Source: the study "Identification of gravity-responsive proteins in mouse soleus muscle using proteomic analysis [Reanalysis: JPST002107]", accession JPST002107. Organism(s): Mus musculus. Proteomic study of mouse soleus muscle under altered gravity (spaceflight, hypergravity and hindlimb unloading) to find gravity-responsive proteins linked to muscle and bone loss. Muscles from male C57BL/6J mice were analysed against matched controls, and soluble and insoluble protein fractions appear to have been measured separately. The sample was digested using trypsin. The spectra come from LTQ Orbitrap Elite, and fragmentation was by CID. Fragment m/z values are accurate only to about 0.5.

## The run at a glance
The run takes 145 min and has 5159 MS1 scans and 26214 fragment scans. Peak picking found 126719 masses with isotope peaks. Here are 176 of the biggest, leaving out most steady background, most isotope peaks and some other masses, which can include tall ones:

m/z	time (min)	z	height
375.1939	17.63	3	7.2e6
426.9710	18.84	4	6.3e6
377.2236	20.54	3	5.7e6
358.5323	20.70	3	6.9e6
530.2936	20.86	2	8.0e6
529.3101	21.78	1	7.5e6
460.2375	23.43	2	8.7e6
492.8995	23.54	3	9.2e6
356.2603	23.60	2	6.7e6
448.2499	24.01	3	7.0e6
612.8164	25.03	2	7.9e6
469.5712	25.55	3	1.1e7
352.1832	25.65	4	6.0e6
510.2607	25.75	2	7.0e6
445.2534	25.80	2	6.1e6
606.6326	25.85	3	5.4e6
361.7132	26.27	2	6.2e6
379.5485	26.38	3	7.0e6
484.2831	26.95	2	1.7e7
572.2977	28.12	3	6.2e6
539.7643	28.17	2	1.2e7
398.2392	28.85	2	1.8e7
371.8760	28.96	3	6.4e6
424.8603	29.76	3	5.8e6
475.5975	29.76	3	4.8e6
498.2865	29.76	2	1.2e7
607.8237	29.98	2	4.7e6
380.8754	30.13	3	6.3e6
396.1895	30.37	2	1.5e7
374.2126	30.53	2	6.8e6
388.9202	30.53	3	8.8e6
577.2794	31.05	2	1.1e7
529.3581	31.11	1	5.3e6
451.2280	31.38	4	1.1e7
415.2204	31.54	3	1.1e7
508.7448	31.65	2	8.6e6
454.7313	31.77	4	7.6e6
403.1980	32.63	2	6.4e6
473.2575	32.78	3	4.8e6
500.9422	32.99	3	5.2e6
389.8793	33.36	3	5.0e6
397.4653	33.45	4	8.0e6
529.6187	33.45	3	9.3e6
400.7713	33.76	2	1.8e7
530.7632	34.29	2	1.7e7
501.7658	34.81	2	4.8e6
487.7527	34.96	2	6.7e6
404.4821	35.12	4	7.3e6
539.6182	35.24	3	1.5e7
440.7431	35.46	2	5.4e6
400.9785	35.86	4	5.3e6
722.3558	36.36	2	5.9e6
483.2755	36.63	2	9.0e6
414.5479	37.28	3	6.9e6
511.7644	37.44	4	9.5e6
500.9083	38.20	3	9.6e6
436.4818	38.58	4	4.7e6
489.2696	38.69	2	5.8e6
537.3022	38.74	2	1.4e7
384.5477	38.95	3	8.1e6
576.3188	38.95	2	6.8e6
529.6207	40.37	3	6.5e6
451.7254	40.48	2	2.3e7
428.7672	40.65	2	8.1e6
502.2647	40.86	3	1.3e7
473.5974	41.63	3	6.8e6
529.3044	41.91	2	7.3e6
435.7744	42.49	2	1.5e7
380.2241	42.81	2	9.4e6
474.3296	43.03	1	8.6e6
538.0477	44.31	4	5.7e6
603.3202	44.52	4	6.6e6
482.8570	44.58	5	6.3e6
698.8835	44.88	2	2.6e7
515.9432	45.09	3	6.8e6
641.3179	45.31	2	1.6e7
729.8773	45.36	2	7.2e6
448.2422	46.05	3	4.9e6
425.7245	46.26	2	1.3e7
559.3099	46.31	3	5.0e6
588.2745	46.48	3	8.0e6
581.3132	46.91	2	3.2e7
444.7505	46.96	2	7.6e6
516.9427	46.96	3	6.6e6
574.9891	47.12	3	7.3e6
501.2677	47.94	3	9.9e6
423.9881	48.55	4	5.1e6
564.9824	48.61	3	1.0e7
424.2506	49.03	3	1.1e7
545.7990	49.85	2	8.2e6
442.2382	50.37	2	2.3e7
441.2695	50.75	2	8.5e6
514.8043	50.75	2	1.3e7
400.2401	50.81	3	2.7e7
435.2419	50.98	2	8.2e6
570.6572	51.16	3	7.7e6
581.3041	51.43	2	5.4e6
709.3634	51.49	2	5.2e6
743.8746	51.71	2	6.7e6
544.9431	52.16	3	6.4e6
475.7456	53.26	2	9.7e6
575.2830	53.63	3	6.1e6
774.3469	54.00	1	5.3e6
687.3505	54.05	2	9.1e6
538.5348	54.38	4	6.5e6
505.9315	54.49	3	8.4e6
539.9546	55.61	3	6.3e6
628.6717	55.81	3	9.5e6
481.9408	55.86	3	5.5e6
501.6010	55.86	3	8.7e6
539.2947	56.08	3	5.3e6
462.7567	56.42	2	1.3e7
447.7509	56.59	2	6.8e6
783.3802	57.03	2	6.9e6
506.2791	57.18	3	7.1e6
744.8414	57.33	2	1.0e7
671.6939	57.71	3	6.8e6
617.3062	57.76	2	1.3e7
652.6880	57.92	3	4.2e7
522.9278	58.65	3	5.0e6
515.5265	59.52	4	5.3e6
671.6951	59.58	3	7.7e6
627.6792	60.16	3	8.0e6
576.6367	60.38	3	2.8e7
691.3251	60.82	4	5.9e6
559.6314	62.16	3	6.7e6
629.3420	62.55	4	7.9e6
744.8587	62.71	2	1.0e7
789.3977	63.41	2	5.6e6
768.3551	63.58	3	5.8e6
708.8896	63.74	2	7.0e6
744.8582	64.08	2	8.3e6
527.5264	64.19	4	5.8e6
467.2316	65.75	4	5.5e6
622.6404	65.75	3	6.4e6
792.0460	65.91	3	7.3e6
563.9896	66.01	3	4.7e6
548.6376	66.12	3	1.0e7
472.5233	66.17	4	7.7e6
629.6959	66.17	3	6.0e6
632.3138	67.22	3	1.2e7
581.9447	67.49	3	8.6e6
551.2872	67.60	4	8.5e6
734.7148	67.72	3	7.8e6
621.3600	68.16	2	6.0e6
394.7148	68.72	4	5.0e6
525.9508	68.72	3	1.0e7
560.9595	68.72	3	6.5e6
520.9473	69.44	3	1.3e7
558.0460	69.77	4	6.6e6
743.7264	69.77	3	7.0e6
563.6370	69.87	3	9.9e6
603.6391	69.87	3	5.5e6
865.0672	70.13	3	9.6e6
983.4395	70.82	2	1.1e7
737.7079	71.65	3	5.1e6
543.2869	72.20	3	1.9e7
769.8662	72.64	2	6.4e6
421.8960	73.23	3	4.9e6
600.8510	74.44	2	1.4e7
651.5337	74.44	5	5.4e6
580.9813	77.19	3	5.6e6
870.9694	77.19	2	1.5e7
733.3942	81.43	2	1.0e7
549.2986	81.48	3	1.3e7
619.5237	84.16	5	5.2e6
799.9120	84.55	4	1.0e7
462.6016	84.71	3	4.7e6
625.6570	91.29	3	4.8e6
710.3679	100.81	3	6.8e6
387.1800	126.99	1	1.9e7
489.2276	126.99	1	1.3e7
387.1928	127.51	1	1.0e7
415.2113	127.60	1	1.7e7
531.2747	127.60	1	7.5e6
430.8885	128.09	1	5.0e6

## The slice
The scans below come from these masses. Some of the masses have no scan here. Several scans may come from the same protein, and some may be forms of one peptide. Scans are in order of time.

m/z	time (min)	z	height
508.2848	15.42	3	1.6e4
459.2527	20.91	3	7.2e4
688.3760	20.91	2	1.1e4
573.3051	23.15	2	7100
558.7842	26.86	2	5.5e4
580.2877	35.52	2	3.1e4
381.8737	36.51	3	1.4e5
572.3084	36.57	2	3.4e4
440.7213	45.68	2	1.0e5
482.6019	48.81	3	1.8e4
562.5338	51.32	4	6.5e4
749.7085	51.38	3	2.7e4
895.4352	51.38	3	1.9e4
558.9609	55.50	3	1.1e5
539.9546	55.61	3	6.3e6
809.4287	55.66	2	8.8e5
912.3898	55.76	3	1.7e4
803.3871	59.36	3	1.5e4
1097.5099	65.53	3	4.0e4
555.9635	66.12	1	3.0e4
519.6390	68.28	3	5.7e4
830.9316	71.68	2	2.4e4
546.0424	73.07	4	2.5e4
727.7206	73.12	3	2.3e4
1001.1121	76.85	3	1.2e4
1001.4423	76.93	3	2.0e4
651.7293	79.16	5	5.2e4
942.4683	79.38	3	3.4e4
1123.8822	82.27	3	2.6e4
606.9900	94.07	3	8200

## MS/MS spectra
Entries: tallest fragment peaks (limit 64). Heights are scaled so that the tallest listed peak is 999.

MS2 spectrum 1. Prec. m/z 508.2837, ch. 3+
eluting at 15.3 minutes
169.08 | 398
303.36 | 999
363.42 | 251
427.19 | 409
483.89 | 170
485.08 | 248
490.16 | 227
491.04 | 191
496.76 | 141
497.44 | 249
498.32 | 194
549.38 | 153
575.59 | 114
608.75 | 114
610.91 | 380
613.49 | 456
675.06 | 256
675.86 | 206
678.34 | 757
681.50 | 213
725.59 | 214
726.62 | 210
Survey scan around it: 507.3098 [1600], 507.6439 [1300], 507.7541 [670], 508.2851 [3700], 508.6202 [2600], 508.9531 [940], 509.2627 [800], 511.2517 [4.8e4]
Ions assigned: 303.36 is y2, 678.34 is y11²⁺, 613.49 is y10²⁺, 427.19 is b4, 169.08 is b2, 610.91 is b11²⁺, 675.06 is b12²⁺, 363.42 is y6²⁺, 725.59 is y6
Rank 1: APEESKRPVPEKR
Posterior probability: 99%
From: Titin (Ttn, A2ASS6)

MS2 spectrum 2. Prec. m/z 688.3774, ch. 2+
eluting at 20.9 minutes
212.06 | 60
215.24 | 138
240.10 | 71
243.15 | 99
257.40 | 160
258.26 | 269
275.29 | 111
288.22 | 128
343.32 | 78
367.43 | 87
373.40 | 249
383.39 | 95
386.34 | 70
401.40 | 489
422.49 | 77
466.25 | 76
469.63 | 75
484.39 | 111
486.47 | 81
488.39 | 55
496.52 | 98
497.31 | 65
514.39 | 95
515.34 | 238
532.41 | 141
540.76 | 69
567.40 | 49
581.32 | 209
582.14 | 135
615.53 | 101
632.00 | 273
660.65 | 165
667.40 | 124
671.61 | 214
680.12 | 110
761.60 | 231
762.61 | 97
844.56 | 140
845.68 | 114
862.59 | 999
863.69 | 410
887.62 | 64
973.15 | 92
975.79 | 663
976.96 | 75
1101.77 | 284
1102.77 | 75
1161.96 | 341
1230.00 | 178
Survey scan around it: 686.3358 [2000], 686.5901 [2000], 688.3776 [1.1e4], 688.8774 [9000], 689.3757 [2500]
Ions assigned: 862.59 is y7, 975.79 is y8, 401.40 is b4, 863.69 is y7 13C, 1161.96 is y10, 1101.77 is b10, 632.00 is y11²⁺, 258.26 is y2-NH3, 373.40 is a4, 515.34 is y4-NH3, 761.60 is y6, 1230.00 is b11, 660.65 is y5, 257.40 is y2-H2O, 532.41 is y4, 844.56 is b8, 215.24 is b2, 275.29 is y2, 615.53 is b6, 496.52 is b5-H2O, 762.61 is y6 13C, 514.39 is b5, 383.39 is b4-H2O, 486.47 is a5, 1102.77 is b10 13C, 976.96 is y8 13C, 386.34 is y3-H2O, 488.39 is y8²⁺
Rank 1: ITGEITTKQEQK
Posterior probability: 99%
From: Titin (Ttn, A2ASS6)

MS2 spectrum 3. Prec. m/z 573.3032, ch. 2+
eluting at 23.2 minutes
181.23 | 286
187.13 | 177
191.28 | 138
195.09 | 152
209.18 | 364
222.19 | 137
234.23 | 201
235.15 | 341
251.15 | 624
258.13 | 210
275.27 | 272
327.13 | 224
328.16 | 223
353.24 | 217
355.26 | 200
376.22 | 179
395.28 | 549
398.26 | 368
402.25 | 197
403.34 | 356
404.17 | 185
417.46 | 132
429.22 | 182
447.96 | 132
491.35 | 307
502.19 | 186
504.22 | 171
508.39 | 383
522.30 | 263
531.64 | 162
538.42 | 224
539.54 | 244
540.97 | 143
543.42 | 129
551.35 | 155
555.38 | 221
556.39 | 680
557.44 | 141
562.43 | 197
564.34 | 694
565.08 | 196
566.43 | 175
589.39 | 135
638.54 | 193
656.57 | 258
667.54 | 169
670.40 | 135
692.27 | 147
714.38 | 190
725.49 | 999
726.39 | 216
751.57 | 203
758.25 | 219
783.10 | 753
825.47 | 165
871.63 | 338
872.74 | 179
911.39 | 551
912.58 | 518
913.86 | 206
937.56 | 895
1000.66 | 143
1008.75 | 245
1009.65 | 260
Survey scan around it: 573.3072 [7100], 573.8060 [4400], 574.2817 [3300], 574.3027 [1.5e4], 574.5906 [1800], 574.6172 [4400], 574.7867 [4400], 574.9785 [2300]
Ions assigned: 937.56 is y8, 564.34 is precursor-H2O²⁺, 395.28 is b4, 508.39 is b5, 209.18 is b2, 491.35 is y4, 181.23 is a2, 275.27 is y2, 1008.75 is y9, 751.57 is y6, 638.54 is y5, 191.28 is b2-H2O
Rank 1: HAADIFSEKK
Posterior probability: 99%
From: Nebulin (Neb, A0A571BF46)

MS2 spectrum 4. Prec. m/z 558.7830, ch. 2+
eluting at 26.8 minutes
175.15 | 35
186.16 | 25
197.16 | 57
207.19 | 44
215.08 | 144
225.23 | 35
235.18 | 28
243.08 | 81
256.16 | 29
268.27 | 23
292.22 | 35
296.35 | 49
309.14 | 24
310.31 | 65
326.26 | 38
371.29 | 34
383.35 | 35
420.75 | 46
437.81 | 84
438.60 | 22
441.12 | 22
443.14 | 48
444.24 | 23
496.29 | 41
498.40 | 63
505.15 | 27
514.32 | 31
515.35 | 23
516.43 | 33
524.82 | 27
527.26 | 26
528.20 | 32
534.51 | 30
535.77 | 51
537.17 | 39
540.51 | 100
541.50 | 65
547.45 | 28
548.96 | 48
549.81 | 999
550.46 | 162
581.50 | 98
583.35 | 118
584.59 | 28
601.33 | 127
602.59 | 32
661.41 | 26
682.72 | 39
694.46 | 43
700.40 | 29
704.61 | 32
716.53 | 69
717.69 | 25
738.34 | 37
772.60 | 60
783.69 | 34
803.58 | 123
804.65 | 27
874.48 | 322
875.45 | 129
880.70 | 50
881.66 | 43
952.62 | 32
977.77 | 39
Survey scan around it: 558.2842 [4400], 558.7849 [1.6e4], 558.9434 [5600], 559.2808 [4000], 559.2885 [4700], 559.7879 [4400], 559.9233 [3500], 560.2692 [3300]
Ions assigned: 549.81 is precursor-H2O²⁺, 874.48 is y7, 215.08 is a2, 875.45 is y7 13C, 601.33 is y4, 803.58 is y6, 583.35 is y4-H2O, 437.81 is y7²⁺, 243.08 is b2, 716.53 is y5, 310.31 is y2, 498.40 is b5-H2O, 296.35 is b3-H2O, 292.22 is y2-H2O, 383.35 is b4-H2O, 225.23 is b2-H2O, 516.43 is b5, 952.62 is b8-H2O, 804.65 is y6 13C, 661.41 is b6-H2O, 717.69 is y5 13C
Rank 1: EIASDYKYK
Posterior probability: 99%
From: Nebulin (Neb, A0A571BF46)

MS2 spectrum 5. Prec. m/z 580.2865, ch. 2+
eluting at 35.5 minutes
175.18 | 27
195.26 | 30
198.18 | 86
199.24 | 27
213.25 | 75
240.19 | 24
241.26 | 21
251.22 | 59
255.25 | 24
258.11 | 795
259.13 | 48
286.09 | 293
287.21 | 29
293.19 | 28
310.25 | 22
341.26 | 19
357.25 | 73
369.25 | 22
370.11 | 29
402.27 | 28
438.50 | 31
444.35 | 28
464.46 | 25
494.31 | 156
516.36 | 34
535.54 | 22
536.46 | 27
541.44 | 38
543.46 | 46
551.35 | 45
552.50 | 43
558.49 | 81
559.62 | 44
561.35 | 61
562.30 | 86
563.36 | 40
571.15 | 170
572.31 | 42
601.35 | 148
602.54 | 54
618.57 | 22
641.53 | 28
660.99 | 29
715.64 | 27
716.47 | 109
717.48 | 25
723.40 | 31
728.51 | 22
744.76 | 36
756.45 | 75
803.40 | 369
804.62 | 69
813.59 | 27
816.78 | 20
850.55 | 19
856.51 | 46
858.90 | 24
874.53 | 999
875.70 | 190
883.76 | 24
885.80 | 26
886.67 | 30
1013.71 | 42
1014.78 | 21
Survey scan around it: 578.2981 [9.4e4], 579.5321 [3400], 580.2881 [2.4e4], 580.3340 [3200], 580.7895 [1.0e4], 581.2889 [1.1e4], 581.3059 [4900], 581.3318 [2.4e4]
Compared with scan 4, the neutral mass is about 43.01 Da heavier. The peaks in common include that scan's y2, y4, y5, y6 and y7. Moved by the same mass: scan 4's b2 to 286.09.
Ions assigned: 874.53 is y7, 258.11 is a2, 803.40 is y6, 286.09 is b2, 875.70 is y7 13C, 571.15 is precursor-H2O²⁺, 494.31 is y8²⁺, 601.35 is y4, 716.47 is y5, 357.25 is b3, 602.54 is y4 13C, 856.51 is y7-H2O, 1013.71 is b8, 541.44 is b5-H2O, 293.19 is y2-NH3, 444.35 is b4, 717.48 is y5 13C, 310.25 is y2, 1014.78 is b8 13C, 850.55 is b7
Rank 1: [Carbamyl]-EIASDYKYK
Posterior probability: 85%
From: Nebulin (Neb, A0A571BF46)

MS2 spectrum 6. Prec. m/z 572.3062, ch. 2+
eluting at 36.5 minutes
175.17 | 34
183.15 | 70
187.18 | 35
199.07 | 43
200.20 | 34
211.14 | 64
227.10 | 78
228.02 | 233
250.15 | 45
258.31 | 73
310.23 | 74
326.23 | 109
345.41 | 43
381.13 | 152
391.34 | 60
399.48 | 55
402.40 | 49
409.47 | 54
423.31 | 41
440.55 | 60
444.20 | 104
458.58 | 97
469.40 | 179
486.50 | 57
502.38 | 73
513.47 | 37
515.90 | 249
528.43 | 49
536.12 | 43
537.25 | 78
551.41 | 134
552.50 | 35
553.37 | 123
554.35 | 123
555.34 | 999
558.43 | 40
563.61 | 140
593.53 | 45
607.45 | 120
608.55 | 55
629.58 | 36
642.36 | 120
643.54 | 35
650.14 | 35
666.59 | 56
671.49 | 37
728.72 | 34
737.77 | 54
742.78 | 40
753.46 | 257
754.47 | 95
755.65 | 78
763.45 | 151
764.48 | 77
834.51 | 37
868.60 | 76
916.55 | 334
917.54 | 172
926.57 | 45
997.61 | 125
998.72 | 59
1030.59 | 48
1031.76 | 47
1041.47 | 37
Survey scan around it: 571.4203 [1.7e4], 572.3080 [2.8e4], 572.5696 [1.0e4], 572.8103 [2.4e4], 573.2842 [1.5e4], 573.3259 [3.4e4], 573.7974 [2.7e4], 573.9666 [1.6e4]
Ions assigned: 916.55 is y7, 753.46 is y6, 515.90 is y8²⁺, 917.54 is y7 13C, 563.61 is precursor-H2O²⁺, 551.41 is y4, 997.61 is b8, 754.47 is y6 13C, 310.23 is y2, 211.14 is b2-NH3, 391.34 is b3, 998.72 is b8 13C, 1030.59 is y8, 423.31 is y3, 834.51 is b7, 552.50 is y4 13C
Rank 1: INYSDKLYK
Posterior probability: 99%
From: Nebulin (Neb, A0A571BF46)

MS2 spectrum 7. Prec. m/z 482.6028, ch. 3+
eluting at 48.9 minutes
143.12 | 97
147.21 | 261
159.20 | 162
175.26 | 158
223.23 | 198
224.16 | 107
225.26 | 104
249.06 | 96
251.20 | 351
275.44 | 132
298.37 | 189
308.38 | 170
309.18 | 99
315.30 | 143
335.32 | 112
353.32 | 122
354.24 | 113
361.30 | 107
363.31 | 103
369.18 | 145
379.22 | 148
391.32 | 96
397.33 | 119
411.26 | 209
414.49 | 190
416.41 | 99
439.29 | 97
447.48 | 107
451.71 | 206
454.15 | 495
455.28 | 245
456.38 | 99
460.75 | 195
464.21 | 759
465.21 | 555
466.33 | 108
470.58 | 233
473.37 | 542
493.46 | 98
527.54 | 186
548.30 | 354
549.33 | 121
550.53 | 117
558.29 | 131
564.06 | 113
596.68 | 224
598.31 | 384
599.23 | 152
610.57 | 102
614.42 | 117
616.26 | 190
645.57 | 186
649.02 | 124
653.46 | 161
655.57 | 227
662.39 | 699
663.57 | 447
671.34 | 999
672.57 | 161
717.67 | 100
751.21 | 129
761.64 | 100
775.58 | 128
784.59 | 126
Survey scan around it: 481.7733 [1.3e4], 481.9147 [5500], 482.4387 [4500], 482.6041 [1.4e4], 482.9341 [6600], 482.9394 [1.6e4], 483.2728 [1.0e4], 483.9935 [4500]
Ions assigned: 671.34 is b6, 662.39 is y5, 598.31 is y10²⁺, 548.30 is y4, 251.20 is b2, 147.21 is y1, 223.23 is a2, 159.20 is W immonium, 775.58 is y6, 784.59 is b7, 549.33 is y4 13C, 614.42 is b5, 493.46 is b9²⁺
Rank 1: HIYLSGINSWKK
Posterior probability: 99%
From: Carnitine O-palmitoyltransferase 1, muscle isoform (Cpt1b, Q924X2)

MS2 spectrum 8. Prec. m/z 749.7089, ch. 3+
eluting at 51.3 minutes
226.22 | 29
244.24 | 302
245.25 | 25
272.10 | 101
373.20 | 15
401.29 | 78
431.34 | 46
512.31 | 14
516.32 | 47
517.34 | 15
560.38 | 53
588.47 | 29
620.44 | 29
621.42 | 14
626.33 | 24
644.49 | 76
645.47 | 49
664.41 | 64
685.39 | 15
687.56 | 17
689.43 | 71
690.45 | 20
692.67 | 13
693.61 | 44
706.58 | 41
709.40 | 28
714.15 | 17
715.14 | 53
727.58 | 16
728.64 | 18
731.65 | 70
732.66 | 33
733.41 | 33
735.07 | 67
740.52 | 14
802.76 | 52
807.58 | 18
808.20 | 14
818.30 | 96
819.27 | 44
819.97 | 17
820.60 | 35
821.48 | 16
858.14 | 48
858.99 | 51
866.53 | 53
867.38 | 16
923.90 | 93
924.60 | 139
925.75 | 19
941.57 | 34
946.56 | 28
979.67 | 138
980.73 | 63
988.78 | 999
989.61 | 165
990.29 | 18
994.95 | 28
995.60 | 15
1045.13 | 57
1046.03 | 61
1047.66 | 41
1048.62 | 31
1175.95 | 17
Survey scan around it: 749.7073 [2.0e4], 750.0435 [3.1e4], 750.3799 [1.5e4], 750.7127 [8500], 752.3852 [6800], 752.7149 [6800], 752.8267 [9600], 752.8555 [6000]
Ions assigned: 988.78 is y16²⁺, 244.24 is a2, 979.67 is y16-H2O²⁺, 272.10 is b2, 818.30 is y6, 923.90 is y15²⁺, 401.29 is b3, 644.49 is b5, 689.43 is y5, 1045.13 is y17²⁺, 866.53 is y14²⁺, 560.38 is y4, 516.32 is b4, 431.34 is y3, 819.27 is y6 13C, 1047.66 is y8, 941.57 is b8-H2O, 1048.62 is y8 13C, 588.47 is y9²⁺, 709.40 is y11²⁺, 946.56 is y7, 626.33 is b5-H2O, 690.45 is y5 13C, 517.34 is b4 13C
Rank 1: [Carbamidomethyl]-TLEDQVSELKTKEEEQQR
Posterior probability: 85%
From: Myosin-1 (Myh1, Q5SX40)

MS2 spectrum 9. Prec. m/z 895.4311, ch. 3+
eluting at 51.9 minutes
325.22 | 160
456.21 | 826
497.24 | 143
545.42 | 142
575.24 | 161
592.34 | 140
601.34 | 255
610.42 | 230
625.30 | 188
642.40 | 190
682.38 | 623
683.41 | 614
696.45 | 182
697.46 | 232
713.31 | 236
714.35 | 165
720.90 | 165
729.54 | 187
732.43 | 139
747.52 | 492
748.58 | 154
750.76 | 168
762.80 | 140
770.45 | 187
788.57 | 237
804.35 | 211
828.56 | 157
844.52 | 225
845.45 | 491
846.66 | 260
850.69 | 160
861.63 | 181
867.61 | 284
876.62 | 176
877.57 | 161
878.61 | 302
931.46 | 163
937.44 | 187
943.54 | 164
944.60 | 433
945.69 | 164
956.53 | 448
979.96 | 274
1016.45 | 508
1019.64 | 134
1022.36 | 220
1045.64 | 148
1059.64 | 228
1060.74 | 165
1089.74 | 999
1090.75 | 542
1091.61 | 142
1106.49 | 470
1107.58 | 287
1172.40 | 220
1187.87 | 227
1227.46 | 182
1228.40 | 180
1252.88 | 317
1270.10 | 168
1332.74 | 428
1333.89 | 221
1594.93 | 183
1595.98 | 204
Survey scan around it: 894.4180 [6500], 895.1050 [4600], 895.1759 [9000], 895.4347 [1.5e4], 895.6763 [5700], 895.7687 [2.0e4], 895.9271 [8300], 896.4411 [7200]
Ions assigned: 1089.74 is y9 or b11, 747.52 is b8 or y6, 1252.88 is y10, 1595.98 is y13 or b15, 729.54 is b8-H2O or y6-H2O, 861.63 is y7, 828.56 is b9-H2O, 545.42 is b11²⁺ or y9²⁺
Rank 1: TEGGTTVTVKDDQ[Deamidated]VYPMNPPKYDK
Posterior probability: 30%
Not ruled out: TEGGTTVTVKDDQVYPMN[Deamidated]PPKYDK, 10%
From: Myosin-1 (Myh1, Q5SX40), if the peptide is right

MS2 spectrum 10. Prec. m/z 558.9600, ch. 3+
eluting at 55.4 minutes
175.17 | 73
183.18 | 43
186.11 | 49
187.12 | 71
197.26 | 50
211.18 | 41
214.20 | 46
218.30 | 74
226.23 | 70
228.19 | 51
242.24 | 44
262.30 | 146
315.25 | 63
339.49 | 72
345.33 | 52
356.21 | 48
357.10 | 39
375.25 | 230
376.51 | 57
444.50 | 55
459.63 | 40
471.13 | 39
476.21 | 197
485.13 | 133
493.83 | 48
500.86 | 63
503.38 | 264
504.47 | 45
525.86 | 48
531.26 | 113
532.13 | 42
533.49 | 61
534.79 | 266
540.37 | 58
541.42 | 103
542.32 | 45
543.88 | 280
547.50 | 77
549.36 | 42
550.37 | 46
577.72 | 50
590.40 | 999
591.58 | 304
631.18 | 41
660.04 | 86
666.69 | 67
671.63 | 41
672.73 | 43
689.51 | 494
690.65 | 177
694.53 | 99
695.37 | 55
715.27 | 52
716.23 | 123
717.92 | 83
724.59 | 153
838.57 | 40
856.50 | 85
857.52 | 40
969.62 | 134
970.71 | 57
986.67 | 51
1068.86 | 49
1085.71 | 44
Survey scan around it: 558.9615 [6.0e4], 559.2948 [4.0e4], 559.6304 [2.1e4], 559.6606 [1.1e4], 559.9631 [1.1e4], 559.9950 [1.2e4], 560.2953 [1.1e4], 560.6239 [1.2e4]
Ions assigned: 590.40 is y5, 689.51 is y6, 591.58 is y5 13C, 503.38 is y4, 375.25 is y3, 690.65 is y6 13C, 262.30 is y2, 485.13 is b8-H2O²⁺ or b8-NH3²⁺, 175.17 is y1, 186.11 is b1, 504.47 is y4 13C, 1085.71 is b9
Rank 1: [Carbamidomethyl]-QLDEKDSLVSQLSR
Posterior probability: 30%
Not ruled out: QLDEK[Carbamidomethyl]DSLVSQLSR, 20%; QLDE[Carbamidomethyl]KDSLVSQLSR, 10%; QLDEKD[Carbamidomethyl]SLVSQLSR, 5%
From: Myosin-1 (Myh1, Q5SX40), if the peptide is right

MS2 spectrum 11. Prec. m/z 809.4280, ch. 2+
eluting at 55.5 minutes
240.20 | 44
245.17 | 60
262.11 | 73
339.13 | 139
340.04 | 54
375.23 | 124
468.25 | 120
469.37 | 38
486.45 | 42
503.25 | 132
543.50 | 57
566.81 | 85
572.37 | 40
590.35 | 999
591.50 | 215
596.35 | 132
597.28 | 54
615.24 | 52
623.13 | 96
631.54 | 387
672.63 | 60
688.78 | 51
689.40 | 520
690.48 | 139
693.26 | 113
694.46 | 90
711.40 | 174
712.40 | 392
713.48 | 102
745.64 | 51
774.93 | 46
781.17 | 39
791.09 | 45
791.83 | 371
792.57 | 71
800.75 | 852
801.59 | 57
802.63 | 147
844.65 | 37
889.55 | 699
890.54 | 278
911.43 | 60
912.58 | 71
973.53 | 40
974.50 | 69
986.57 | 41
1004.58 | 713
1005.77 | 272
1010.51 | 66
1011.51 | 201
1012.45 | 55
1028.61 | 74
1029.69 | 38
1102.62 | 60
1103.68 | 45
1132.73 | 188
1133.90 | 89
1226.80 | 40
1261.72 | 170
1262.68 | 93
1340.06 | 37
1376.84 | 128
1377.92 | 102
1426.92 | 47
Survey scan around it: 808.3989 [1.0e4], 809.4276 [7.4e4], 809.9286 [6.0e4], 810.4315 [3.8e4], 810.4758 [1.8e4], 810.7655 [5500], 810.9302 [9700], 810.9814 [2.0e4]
Ions assigned: 590.35 is y5, 800.75 is precursor-H2O²⁺, 1004.58 is y9, 889.55 is y8, 689.40 is y6, 712.40 is b6-NH3, 631.54 is y11²⁺, 890.54 is y8 13C, 1005.77 is y9 13C, 591.50 is y5 13C, 1011.51 is b9-NH3, 1132.73 is y10, 711.40 is b6-H2O, 1261.72 is y11, 802.63 is y7, 690.48 is y6 13C, 339.13 is b3-H2O, 503.25 is y4, 596.35 is b5-H2O, 1376.84 is y12, 375.23 is y3, 468.25 is b4-H2O, 713.48 is b6-NH3 13C, 1377.92 is y12 13C, 1262.68 is y11 13C, 1133.90 is y10 13C, 566.81 is y10²⁺, 1028.61 is b9, 262.11 is y2, 912.58 is b8-NH3, 1010.51 is b9-H2O, 911.43 is b8-H2O, 245.17 is y2-NH3, 1012.45 is b9-NH3 13C, 745.64 is y13²⁺, 986.57 is y9-H2O, 572.37 is y5-H2O, 1029.69 is b9 13C
Rank 1: QLDEKDSLVSQLSR
Posterior probability: 99%
From: Myosin-1 (Myh1, Q5SX40)

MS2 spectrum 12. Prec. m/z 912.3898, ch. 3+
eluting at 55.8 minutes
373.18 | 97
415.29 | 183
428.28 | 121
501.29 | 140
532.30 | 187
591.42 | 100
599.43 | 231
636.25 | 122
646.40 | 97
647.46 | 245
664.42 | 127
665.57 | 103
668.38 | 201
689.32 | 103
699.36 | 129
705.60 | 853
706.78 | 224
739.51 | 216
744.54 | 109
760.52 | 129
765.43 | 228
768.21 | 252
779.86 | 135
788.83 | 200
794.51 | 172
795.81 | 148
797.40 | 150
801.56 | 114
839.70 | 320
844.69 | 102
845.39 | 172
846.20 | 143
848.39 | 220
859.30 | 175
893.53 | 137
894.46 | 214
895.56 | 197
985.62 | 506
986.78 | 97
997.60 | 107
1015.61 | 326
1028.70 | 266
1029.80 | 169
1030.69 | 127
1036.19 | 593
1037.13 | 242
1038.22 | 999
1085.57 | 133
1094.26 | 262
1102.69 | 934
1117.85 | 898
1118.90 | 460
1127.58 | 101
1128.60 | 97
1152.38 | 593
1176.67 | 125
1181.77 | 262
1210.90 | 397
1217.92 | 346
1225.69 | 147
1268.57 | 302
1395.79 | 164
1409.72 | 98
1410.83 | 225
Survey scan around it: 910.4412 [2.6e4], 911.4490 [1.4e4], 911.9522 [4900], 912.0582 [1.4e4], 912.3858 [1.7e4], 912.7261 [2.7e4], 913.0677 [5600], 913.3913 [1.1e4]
Ions assigned: 1102.69 is b20²⁺, 1117.85 is y19²⁺, 1036.19 is y18²⁺ or b19-H2O²⁺, 985.62 is y17²⁺, 1210.90 is y21²⁺, 647.46 is y5, 765.43 is b7, 848.39 is y15²⁺, 532.30 is y4, 501.29 is b5, 760.52 is y6, 664.42 is b6, 636.25 is a6, 689.32 is y12²⁺, 373.18 is b4
Rank 1: SDIGQYTC[Carbamidomethyl]DC[Carbamidomethyl]GTDQ[Deamidated]TSGKLDIEDR
Posterior probability: 90%
From: Titin (Ttn, A2ASS6)

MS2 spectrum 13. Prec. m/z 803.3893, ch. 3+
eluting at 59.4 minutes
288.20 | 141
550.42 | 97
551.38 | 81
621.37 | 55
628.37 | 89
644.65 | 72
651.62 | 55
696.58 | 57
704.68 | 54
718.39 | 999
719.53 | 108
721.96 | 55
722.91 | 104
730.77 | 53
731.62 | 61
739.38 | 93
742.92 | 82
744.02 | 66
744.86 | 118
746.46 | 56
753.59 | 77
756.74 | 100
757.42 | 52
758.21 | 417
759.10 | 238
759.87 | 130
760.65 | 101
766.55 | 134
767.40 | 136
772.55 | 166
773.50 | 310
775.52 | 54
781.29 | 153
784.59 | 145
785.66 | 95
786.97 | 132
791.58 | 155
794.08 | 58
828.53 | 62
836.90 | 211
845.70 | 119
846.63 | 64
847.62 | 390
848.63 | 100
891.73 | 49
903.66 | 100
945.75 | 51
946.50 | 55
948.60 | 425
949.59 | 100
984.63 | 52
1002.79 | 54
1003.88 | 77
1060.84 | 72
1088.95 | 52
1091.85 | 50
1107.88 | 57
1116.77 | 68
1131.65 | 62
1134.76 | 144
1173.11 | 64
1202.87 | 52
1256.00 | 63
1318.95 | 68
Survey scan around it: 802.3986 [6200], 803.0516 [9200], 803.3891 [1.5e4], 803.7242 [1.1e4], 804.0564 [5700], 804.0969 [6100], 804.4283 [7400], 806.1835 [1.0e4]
Ions assigned: 718.39 is y8, 948.60 is y10, 847.62 is y9, 836.90 is b15-H2O²⁺ or b15-NH3²⁺, 781.29 is b14²⁺, 1134.76 is y11, 845.70 is b15²⁺, 719.53 is y8 13C, 848.63 is y9 13C, 949.59 is y10 13C, 550.42 is y6, 628.37 is b12-H2O²⁺, 644.65 is b6, 828.53 is b8-H2O, 621.37 is y7, 730.77 is b13²⁺, 945.75 is b9
Rank 1: VSDVSRDSVNLTWTEPASDGGSK at M+1
Posterior probability: 95%
From: Titin (Ttn, A2ASS6)

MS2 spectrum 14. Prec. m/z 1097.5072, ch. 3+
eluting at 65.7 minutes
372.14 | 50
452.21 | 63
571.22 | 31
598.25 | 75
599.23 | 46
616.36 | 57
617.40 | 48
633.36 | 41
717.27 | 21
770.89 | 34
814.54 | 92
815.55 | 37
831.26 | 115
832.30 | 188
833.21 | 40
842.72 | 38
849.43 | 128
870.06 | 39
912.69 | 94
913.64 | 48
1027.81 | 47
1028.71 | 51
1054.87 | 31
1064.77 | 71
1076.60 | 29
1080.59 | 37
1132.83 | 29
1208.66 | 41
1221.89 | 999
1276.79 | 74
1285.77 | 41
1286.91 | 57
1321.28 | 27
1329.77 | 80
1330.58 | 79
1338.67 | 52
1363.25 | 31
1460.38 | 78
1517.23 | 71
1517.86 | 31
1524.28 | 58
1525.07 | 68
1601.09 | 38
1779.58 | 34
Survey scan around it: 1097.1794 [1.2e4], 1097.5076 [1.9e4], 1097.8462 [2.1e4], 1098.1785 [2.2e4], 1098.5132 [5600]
Ions assigned: 1221.89 is y24²⁺, 832.30 is b8-NH3, 849.43 is b8, 831.26 is b17-H2O²⁺ or b8-H2O, 1329.77 is y26²⁺, 1460.38 is y28²⁺, 1524.28 is b30²⁺, 616.36 is b6-NH3, 1028.71 is y10, 372.14 is b4, 633.36 is b6, 833.21 is b8-NH3 13C, 842.72 is y8, 1517.86 is y29²⁺
Rank 1: NAADNFSEPSESSGAITARDEIDAPN[Deamidated]ASLDPK
Posterior probability: 60%
From: Titin (Ttn, A2ASS6), if the peptide is right

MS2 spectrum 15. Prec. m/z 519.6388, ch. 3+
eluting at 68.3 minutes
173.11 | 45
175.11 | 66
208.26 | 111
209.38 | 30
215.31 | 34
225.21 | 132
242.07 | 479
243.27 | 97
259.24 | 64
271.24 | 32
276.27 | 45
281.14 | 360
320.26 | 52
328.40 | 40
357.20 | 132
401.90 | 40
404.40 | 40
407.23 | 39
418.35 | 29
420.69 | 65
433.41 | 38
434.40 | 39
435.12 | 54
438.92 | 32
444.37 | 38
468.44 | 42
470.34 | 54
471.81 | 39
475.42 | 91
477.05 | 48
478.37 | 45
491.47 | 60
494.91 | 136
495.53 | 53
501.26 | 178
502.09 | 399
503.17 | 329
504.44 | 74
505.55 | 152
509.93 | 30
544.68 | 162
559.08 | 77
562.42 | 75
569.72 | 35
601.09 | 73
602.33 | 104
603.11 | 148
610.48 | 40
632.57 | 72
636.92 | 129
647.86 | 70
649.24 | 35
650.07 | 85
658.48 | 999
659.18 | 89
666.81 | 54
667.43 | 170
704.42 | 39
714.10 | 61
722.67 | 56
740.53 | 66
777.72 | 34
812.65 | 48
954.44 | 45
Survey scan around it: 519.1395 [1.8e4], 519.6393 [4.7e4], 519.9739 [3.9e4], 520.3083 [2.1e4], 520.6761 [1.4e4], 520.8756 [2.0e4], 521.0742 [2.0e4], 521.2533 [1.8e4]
Ions assigned: 658.48 is y11²⁺, 242.07 is b2, 667.43 is b6-NH3, 544.68 is y9²⁺, 494.91 is y8²⁺, 225.21 is b2-NH3, 357.20 is b3, 504.44 is y4, 601.09 is y10²⁺, 632.57 is y5, 722.67 is y12²⁺, 470.34 is b4, 812.65 is b7
Rank 1: LQDLVDKLQSK[Carbamyl]VK
Posterior probability: 50%
Not ruled out: LQDLVDKLQSKVK[Carbamyl], 25%
From: Myosin-1 (Myh1, Q5SX40), if the peptide is right

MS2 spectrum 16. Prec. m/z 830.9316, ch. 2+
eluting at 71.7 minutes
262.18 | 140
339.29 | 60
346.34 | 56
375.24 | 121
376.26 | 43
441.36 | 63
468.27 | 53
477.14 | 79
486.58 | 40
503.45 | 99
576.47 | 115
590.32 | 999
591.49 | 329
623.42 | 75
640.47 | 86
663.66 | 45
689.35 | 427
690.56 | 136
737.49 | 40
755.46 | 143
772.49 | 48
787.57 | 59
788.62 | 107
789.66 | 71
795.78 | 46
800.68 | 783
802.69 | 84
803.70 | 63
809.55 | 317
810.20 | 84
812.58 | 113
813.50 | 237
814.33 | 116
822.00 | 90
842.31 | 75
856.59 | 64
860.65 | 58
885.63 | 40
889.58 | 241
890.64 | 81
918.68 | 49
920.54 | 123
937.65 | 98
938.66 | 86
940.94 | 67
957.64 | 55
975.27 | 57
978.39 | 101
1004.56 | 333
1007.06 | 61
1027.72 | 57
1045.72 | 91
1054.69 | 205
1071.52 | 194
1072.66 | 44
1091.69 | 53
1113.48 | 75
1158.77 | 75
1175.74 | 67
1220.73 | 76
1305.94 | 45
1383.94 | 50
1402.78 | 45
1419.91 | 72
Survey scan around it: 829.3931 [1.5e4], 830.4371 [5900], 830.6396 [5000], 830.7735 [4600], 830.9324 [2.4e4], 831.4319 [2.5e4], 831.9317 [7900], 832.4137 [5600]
Relative to scan 11, the neutral mass is about 43.01 Da heavier. The peaks in common include scan 11's y2, y3, y4, y5, y6, y7, y8 and y9. Moved by the same mass: that scan's b9 to 1071.52, y10 to 1175.74.
Ions assigned: 590.32 is y5, 689.35 is y6, 1004.56 is y9, 591.49 is y5 13C, 889.58 is y8, 1071.52 is b9, 755.46 is b6-NH3, 262.18 is y2, 375.24 is y3, 503.45 is y4, 822.00 is precursor-H2O²⁺, 802.69 is y7, 890.64 is y8 13C, 842.31 is b7-NH3, 1175.74 is y10, 339.29 is b3-H2O, 468.27 is b4-H2O, 772.49 is b6, 1402.78 is y12-NH3, 1072.66 is b9 13C, 376.26 is y3 13C
Rank 1: QLDEK[Carbamyl]DSLVSQLSR
Posterior probability: 90%
From: Myosin-1 (Myh1, Q5SX40)

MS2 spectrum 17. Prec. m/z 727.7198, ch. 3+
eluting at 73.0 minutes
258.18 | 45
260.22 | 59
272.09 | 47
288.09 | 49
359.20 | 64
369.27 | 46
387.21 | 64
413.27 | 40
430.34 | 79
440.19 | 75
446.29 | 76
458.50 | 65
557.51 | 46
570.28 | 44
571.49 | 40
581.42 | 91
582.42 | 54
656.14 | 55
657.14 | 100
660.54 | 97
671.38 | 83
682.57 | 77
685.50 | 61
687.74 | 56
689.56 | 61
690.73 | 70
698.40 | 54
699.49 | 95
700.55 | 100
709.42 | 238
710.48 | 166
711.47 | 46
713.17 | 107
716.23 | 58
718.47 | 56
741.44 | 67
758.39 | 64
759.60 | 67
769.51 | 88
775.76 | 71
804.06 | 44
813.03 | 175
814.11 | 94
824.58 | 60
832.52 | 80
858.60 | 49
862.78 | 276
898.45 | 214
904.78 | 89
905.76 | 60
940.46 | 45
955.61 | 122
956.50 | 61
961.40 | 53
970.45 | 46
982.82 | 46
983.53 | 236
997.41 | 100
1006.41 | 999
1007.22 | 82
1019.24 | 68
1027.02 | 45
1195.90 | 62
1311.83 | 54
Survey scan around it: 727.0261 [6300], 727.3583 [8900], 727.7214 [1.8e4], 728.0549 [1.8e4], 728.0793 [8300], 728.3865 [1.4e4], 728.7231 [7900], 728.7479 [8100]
Ions assigned: 1006.41 is y17²⁺, 862.78 is y14²⁺, 898.45 is y15²⁺, 813.03 is y13²⁺, 955.61 is y16²⁺, 660.54 is y5, 904.78 is y7, 769.51 is y12²⁺, 671.38 is y17³⁺, 446.29 is y3, 759.60 is b8, 741.44 is b8-H2O, 458.50 is b5, 387.21 is b4, 1195.90 is y9, 905.76 is y7 13C, 260.22 is y2, 858.60 is b9, 557.51 is b6, 369.27 is b4-H2O
Rank 1: AVTDAVSDVKYKEDLTWLK
Posterior probability: 99%
From: Nebulin (Neb, A0A571BF46)

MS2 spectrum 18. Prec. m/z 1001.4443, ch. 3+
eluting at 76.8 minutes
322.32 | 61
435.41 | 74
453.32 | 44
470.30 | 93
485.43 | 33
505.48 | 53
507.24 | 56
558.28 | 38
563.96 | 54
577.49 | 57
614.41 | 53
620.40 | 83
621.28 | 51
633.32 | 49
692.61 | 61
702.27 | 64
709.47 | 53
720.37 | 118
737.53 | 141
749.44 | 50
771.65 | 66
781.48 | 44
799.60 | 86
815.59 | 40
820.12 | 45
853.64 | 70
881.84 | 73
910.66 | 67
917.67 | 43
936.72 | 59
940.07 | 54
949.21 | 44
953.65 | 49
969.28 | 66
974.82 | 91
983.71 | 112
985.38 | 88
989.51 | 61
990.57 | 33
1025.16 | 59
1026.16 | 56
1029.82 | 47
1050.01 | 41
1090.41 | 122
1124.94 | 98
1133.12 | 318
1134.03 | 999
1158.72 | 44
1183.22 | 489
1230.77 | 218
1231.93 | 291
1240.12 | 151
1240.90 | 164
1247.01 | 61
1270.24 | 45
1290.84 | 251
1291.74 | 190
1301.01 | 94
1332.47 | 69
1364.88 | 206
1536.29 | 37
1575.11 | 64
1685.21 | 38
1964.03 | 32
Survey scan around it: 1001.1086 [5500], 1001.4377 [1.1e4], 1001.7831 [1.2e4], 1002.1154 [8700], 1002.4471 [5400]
Ions assigned: 1133.12 is y19²⁺, 1290.84 is y22²⁺, 1240.12 is y21²⁺, 737.53 is b6, 720.37 is b6-NH3, 799.60 is y14²⁺, 620.40 is y10²⁺ or b5-H2O, 881.84 is b15²⁺, 853.64 is b14²⁺, 322.32 is y2, 1025.16 is y17²⁺, 563.96 is y9²⁺, 614.41 is y4, 1050.01 is b19-H2O²⁺
Rank 1: C[Carbamidomethyl]NFTDVSEC[Carbamidomethyl]QYTVTGLSPGDRYEFR at M+1
Posterior probability: 80%
From: Titin (Ttn, A2ASS6), if the peptide is right

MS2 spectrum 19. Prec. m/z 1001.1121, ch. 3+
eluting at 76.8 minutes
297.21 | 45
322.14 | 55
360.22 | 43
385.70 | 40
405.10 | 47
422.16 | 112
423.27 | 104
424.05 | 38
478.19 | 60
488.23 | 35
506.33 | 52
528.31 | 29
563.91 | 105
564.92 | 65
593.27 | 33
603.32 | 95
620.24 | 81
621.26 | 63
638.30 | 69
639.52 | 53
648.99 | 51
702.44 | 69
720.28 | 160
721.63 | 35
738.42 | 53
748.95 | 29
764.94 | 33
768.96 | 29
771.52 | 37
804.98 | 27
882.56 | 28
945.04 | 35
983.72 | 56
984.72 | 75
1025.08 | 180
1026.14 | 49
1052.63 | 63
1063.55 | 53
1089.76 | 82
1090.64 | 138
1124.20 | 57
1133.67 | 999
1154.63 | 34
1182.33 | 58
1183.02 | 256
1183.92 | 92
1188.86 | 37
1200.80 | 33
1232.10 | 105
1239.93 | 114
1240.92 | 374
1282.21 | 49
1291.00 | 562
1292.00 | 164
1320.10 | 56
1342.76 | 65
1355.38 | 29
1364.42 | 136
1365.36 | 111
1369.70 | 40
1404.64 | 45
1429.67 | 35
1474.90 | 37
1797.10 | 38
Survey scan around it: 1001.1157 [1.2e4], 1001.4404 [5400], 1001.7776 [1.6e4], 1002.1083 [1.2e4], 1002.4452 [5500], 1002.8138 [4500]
Ions assigned: 1291.00 is y22²⁺, 1183.02 is y20²⁺, 1025.08 is y17²⁺, 720.28 is b6-NH3, 1364.42 is y23²⁺, 1239.93 is y21²⁺ or y10, 422.16 is b3, 563.91 is y9²⁺, 1089.76 is y18²⁺, 620.24 is b5-H2O or y10²⁺, 638.30 is b5, 1124.20 is y19-H2O²⁺, 322.14 is y2, 506.33 is b4-NH3, 648.99 is y11²⁺, 405.10 is b3-NH3, 1404.64 is b11, 945.04 is y16²⁺, 748.95 is y13²⁺
Rank 1: C[Carbamidomethyl]NFTDVSEC[Carbamidomethyl]QYTVTGLSPGDRYEFR
Posterior probability: 99%
From: Titin (Ttn, A2ASS6)

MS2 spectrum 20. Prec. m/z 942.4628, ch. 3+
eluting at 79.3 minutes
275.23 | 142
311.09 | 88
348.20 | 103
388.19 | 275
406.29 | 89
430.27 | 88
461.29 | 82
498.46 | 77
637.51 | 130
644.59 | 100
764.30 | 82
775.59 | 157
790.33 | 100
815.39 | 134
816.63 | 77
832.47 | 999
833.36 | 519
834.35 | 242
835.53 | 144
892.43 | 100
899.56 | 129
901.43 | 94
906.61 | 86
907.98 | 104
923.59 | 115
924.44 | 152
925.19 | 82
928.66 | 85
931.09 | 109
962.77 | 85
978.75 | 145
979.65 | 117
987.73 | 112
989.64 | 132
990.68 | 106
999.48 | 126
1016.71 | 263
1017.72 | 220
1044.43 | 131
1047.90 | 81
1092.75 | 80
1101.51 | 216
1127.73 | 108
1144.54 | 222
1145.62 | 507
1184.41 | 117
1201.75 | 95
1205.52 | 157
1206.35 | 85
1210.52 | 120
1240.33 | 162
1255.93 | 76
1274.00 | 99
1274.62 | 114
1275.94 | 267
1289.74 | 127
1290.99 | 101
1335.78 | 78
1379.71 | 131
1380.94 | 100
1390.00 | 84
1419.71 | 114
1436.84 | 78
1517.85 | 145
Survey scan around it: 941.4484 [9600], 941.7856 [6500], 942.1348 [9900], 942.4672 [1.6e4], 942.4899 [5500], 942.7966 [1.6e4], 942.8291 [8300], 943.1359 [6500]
Ions assigned: 832.47 is y7, 833.36 is y7 13C, 1145.62 is y10, 388.19 is b3-H2O or y6²⁺, 1016.71 is y9, 1101.51 is y19²⁺, 775.59 is y6, 275.23 is y2, 1044.43 is y18²⁺, 899.56 is y23³⁺, 1210.52 is y21²⁺, 1274.62 is y11, 1419.71 is b12-NH3, 1127.73 is y10-H2O, 1201.75 is y21-H2O²⁺, 406.29 is b3, 1092.75 is y19-H2O²⁺, 1436.84 is b12, 498.46 is y4-H2O
Rank 1: EFEMSNLQSKIEDEQ[Deamidated]ALGMQLQKK
Posterior probability: 45%
Not ruled out: EFEMSNLQ[Deamidated]SKIEDEQALGMQLQKK, 25%; EFEMSN[Deamidated]LQSKIEDEQALGMQLQKK, 15%
From: Myosin-1 (Myh1, Q5SX40) (or a close relative)

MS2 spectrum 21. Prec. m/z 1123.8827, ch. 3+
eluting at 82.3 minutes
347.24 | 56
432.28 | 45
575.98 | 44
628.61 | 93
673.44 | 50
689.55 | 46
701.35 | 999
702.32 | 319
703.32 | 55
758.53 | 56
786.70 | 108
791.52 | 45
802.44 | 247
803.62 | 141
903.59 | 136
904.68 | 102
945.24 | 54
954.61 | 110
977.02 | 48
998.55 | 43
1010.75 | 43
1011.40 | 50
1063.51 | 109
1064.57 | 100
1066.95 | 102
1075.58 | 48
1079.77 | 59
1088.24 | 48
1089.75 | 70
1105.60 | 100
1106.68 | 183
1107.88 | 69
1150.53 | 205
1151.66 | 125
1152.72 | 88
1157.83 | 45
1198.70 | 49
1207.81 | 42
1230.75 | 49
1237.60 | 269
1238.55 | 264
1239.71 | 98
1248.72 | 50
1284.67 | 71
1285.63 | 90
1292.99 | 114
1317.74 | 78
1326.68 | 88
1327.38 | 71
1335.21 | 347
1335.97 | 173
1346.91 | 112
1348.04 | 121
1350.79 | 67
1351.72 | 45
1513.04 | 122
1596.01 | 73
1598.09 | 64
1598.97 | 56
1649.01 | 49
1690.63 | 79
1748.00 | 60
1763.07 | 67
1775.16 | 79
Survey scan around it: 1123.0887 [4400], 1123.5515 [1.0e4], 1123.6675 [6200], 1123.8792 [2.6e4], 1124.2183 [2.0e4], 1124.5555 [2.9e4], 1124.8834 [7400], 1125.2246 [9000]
Ions assigned: 701.35 is y6, 1335.21 is b26²⁺, 702.32 is y6 13C, 1237.60 is y11, 1238.55 is y11 13C, 802.44 is y7, 1150.53 is y10, 803.62 is y7 13C, 903.59 is y8, 1151.66 is y10 13C, 1292.99 is y24²⁺, 1063.51 is y9, 786.70 is b8, 1066.95 is b21²⁺, 1284.67 is b25²⁺, 1350.79 is y12, 758.53 is a8, 347.24 is y3, 945.24 is b19²⁺, 1230.75 is b12-NH3, 977.02 is y18²⁺, 1351.72 is y12 13C, 575.98 is y10²⁺, 1010.75 is b20²⁺
Rank 1: SAVLISSKPGC[Carbamidomethyl]FVAGADIN[Deamidated]MLSSC[Carbamidomethyl]TTPQEATR
Posterior probability: 50%
From: Trifunctional enzyme subunit alpha, mitochondrial (Hadha, Q8BMS1), if the peptide is right

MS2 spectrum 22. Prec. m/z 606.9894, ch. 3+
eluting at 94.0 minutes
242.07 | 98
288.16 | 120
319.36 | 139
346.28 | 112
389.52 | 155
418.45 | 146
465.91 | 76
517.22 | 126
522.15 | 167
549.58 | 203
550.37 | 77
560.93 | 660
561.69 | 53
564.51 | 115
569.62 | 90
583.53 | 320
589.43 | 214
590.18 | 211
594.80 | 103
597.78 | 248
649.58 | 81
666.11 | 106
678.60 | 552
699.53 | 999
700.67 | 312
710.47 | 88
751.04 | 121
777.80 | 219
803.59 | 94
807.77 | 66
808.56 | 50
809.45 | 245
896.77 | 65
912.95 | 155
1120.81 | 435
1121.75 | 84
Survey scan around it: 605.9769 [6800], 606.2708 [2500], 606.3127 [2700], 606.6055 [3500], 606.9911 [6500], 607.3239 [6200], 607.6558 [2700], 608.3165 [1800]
Ions assigned: 699.53 is b6, 560.93 is y10²⁺, 678.60 is y6, 1120.81 is y10, 583.53 is b5-NH3, 700.67 is b6 13C, 777.80 is y7, 549.58 is y5, 522.15 is b9²⁺, 389.52 is y7²⁺, 418.45 is y4, 319.36 is y3, 751.04 is b13²⁺, 1121.75 is y10 13C
Rank 1: MKINIVPDMVEMVTAK
Posterior probability: 90%
From: Nebulin (Neb, A0A571BF46)

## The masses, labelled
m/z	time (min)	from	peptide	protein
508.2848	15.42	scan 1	APEESKRPVPEKR	Ttn
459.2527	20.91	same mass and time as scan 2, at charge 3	ITGEITTKQEQK	Ttn
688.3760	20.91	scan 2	ITGEITTKQEQK	Ttn
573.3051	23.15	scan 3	HAADIFSEKK	Neb
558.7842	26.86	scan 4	EIASDYKYK	Neb
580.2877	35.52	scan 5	[Carbamyl]-EIASDYKYK	Neb
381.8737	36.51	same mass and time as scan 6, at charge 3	INYSDKLYK	Neb
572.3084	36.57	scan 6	INYSDKLYK	Neb
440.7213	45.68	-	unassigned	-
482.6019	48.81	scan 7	HIYLSGINSWKK	Cpt1b
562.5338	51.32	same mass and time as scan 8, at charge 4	[Carbamidomethyl]-TLEDQVSELKTKEEEQQR	Myh1
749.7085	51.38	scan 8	[Carbamidomethyl]-TLEDQVSELKTKEEEQQR	Myh1
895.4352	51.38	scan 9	TEGGTTVTVKDDQ[Deamidated]VYPMNPPKYDK (only a guess)	Myh1, if the peptide is right
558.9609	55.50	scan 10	[Carbamidomethyl]-QLDEKDSLVSQLSR (only a guess)	Myh1, if the peptide is right
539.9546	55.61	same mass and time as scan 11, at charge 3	QLDEKDSLVSQLSR	Myh1
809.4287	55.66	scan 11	QLDEKDSLVSQLSR	Myh1
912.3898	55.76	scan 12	SDIGQYTC[Carbamidomethyl]DC[Carbamidomethyl]GTDQ[Deamidated]TSGKLDIEDR	Ttn
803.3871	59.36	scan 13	VSDVSRDSVNLTWTEPASDGGSK at M+1	Ttn
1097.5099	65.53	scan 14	NAADNFSEPSESSGAITARDEIDAPN[Deamidated]ASLDPK (uncertain)	Ttn, if the peptide is right
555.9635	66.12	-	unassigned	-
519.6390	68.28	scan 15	LQDLVDKLQSK[Carbamyl]VK (uncertain)	Myh1, if the peptide is right
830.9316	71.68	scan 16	QLDEK[Carbamyl]DSLVSQLSR	Myh1
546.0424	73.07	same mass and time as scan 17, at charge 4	AVTDAVSDVKYKEDLTWLK	Neb
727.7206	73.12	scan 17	AVTDAVSDVKYKEDLTWLK	Neb
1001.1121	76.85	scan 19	C[Carbamidomethyl]NFTDVSEC[Carbamidomethyl]QYTVTGLSPGDRYEFR	Ttn
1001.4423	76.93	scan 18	C[Carbamidomethyl]NFTDVSEC[Carbamidomethyl]QYTVTGLSPGDRYEFR at M+1 (uncertain)	Ttn, if the peptide is right
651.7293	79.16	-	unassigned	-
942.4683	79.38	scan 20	EFEMSNLQSKIEDEQ[Deamidated]ALGMQLQKK (site uncertain)	Myh1 (or a close relative)
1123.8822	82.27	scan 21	SAVLISSKPGC[Carbamidomethyl]FVAGADIN[Deamidated]MLSSC[Carbamidomethyl]TTPQEATR (only a guess)	Hadha, if the peptide is right
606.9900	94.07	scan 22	MKINIVPDMVEMVTAK	Neb

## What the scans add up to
- Scans 1, 2, 12, 13 and 19: 5 peptides of Titin (Ttn, A2ASS6). These scans cover residues 538-549, 10481-10493, 13871-13894, 29692-29716 and 32919-32941 of its 35213 residues. Scans 14 and 18 may belong here too.
- Scans 3, 4, 5, 6, 17 and 22: 5 peptides of Nebulin (Neb, A0A571BF46). These scans cover residues 3718-3726, 3754-3762, 4861-4870, 5511-5526 and 6050-6068 of its 7488 residues.
- Scans 8, 11, 16 and 20: 3 peptides of Myosin-1 (Myh1, Q5SX40). These scans cover residues 1091-1114, 1258-1275 and 1297-1310 of its 1942 residues. 1 of the peptides could also come from a close relative. Scans 9, 10 and 15 may belong here too.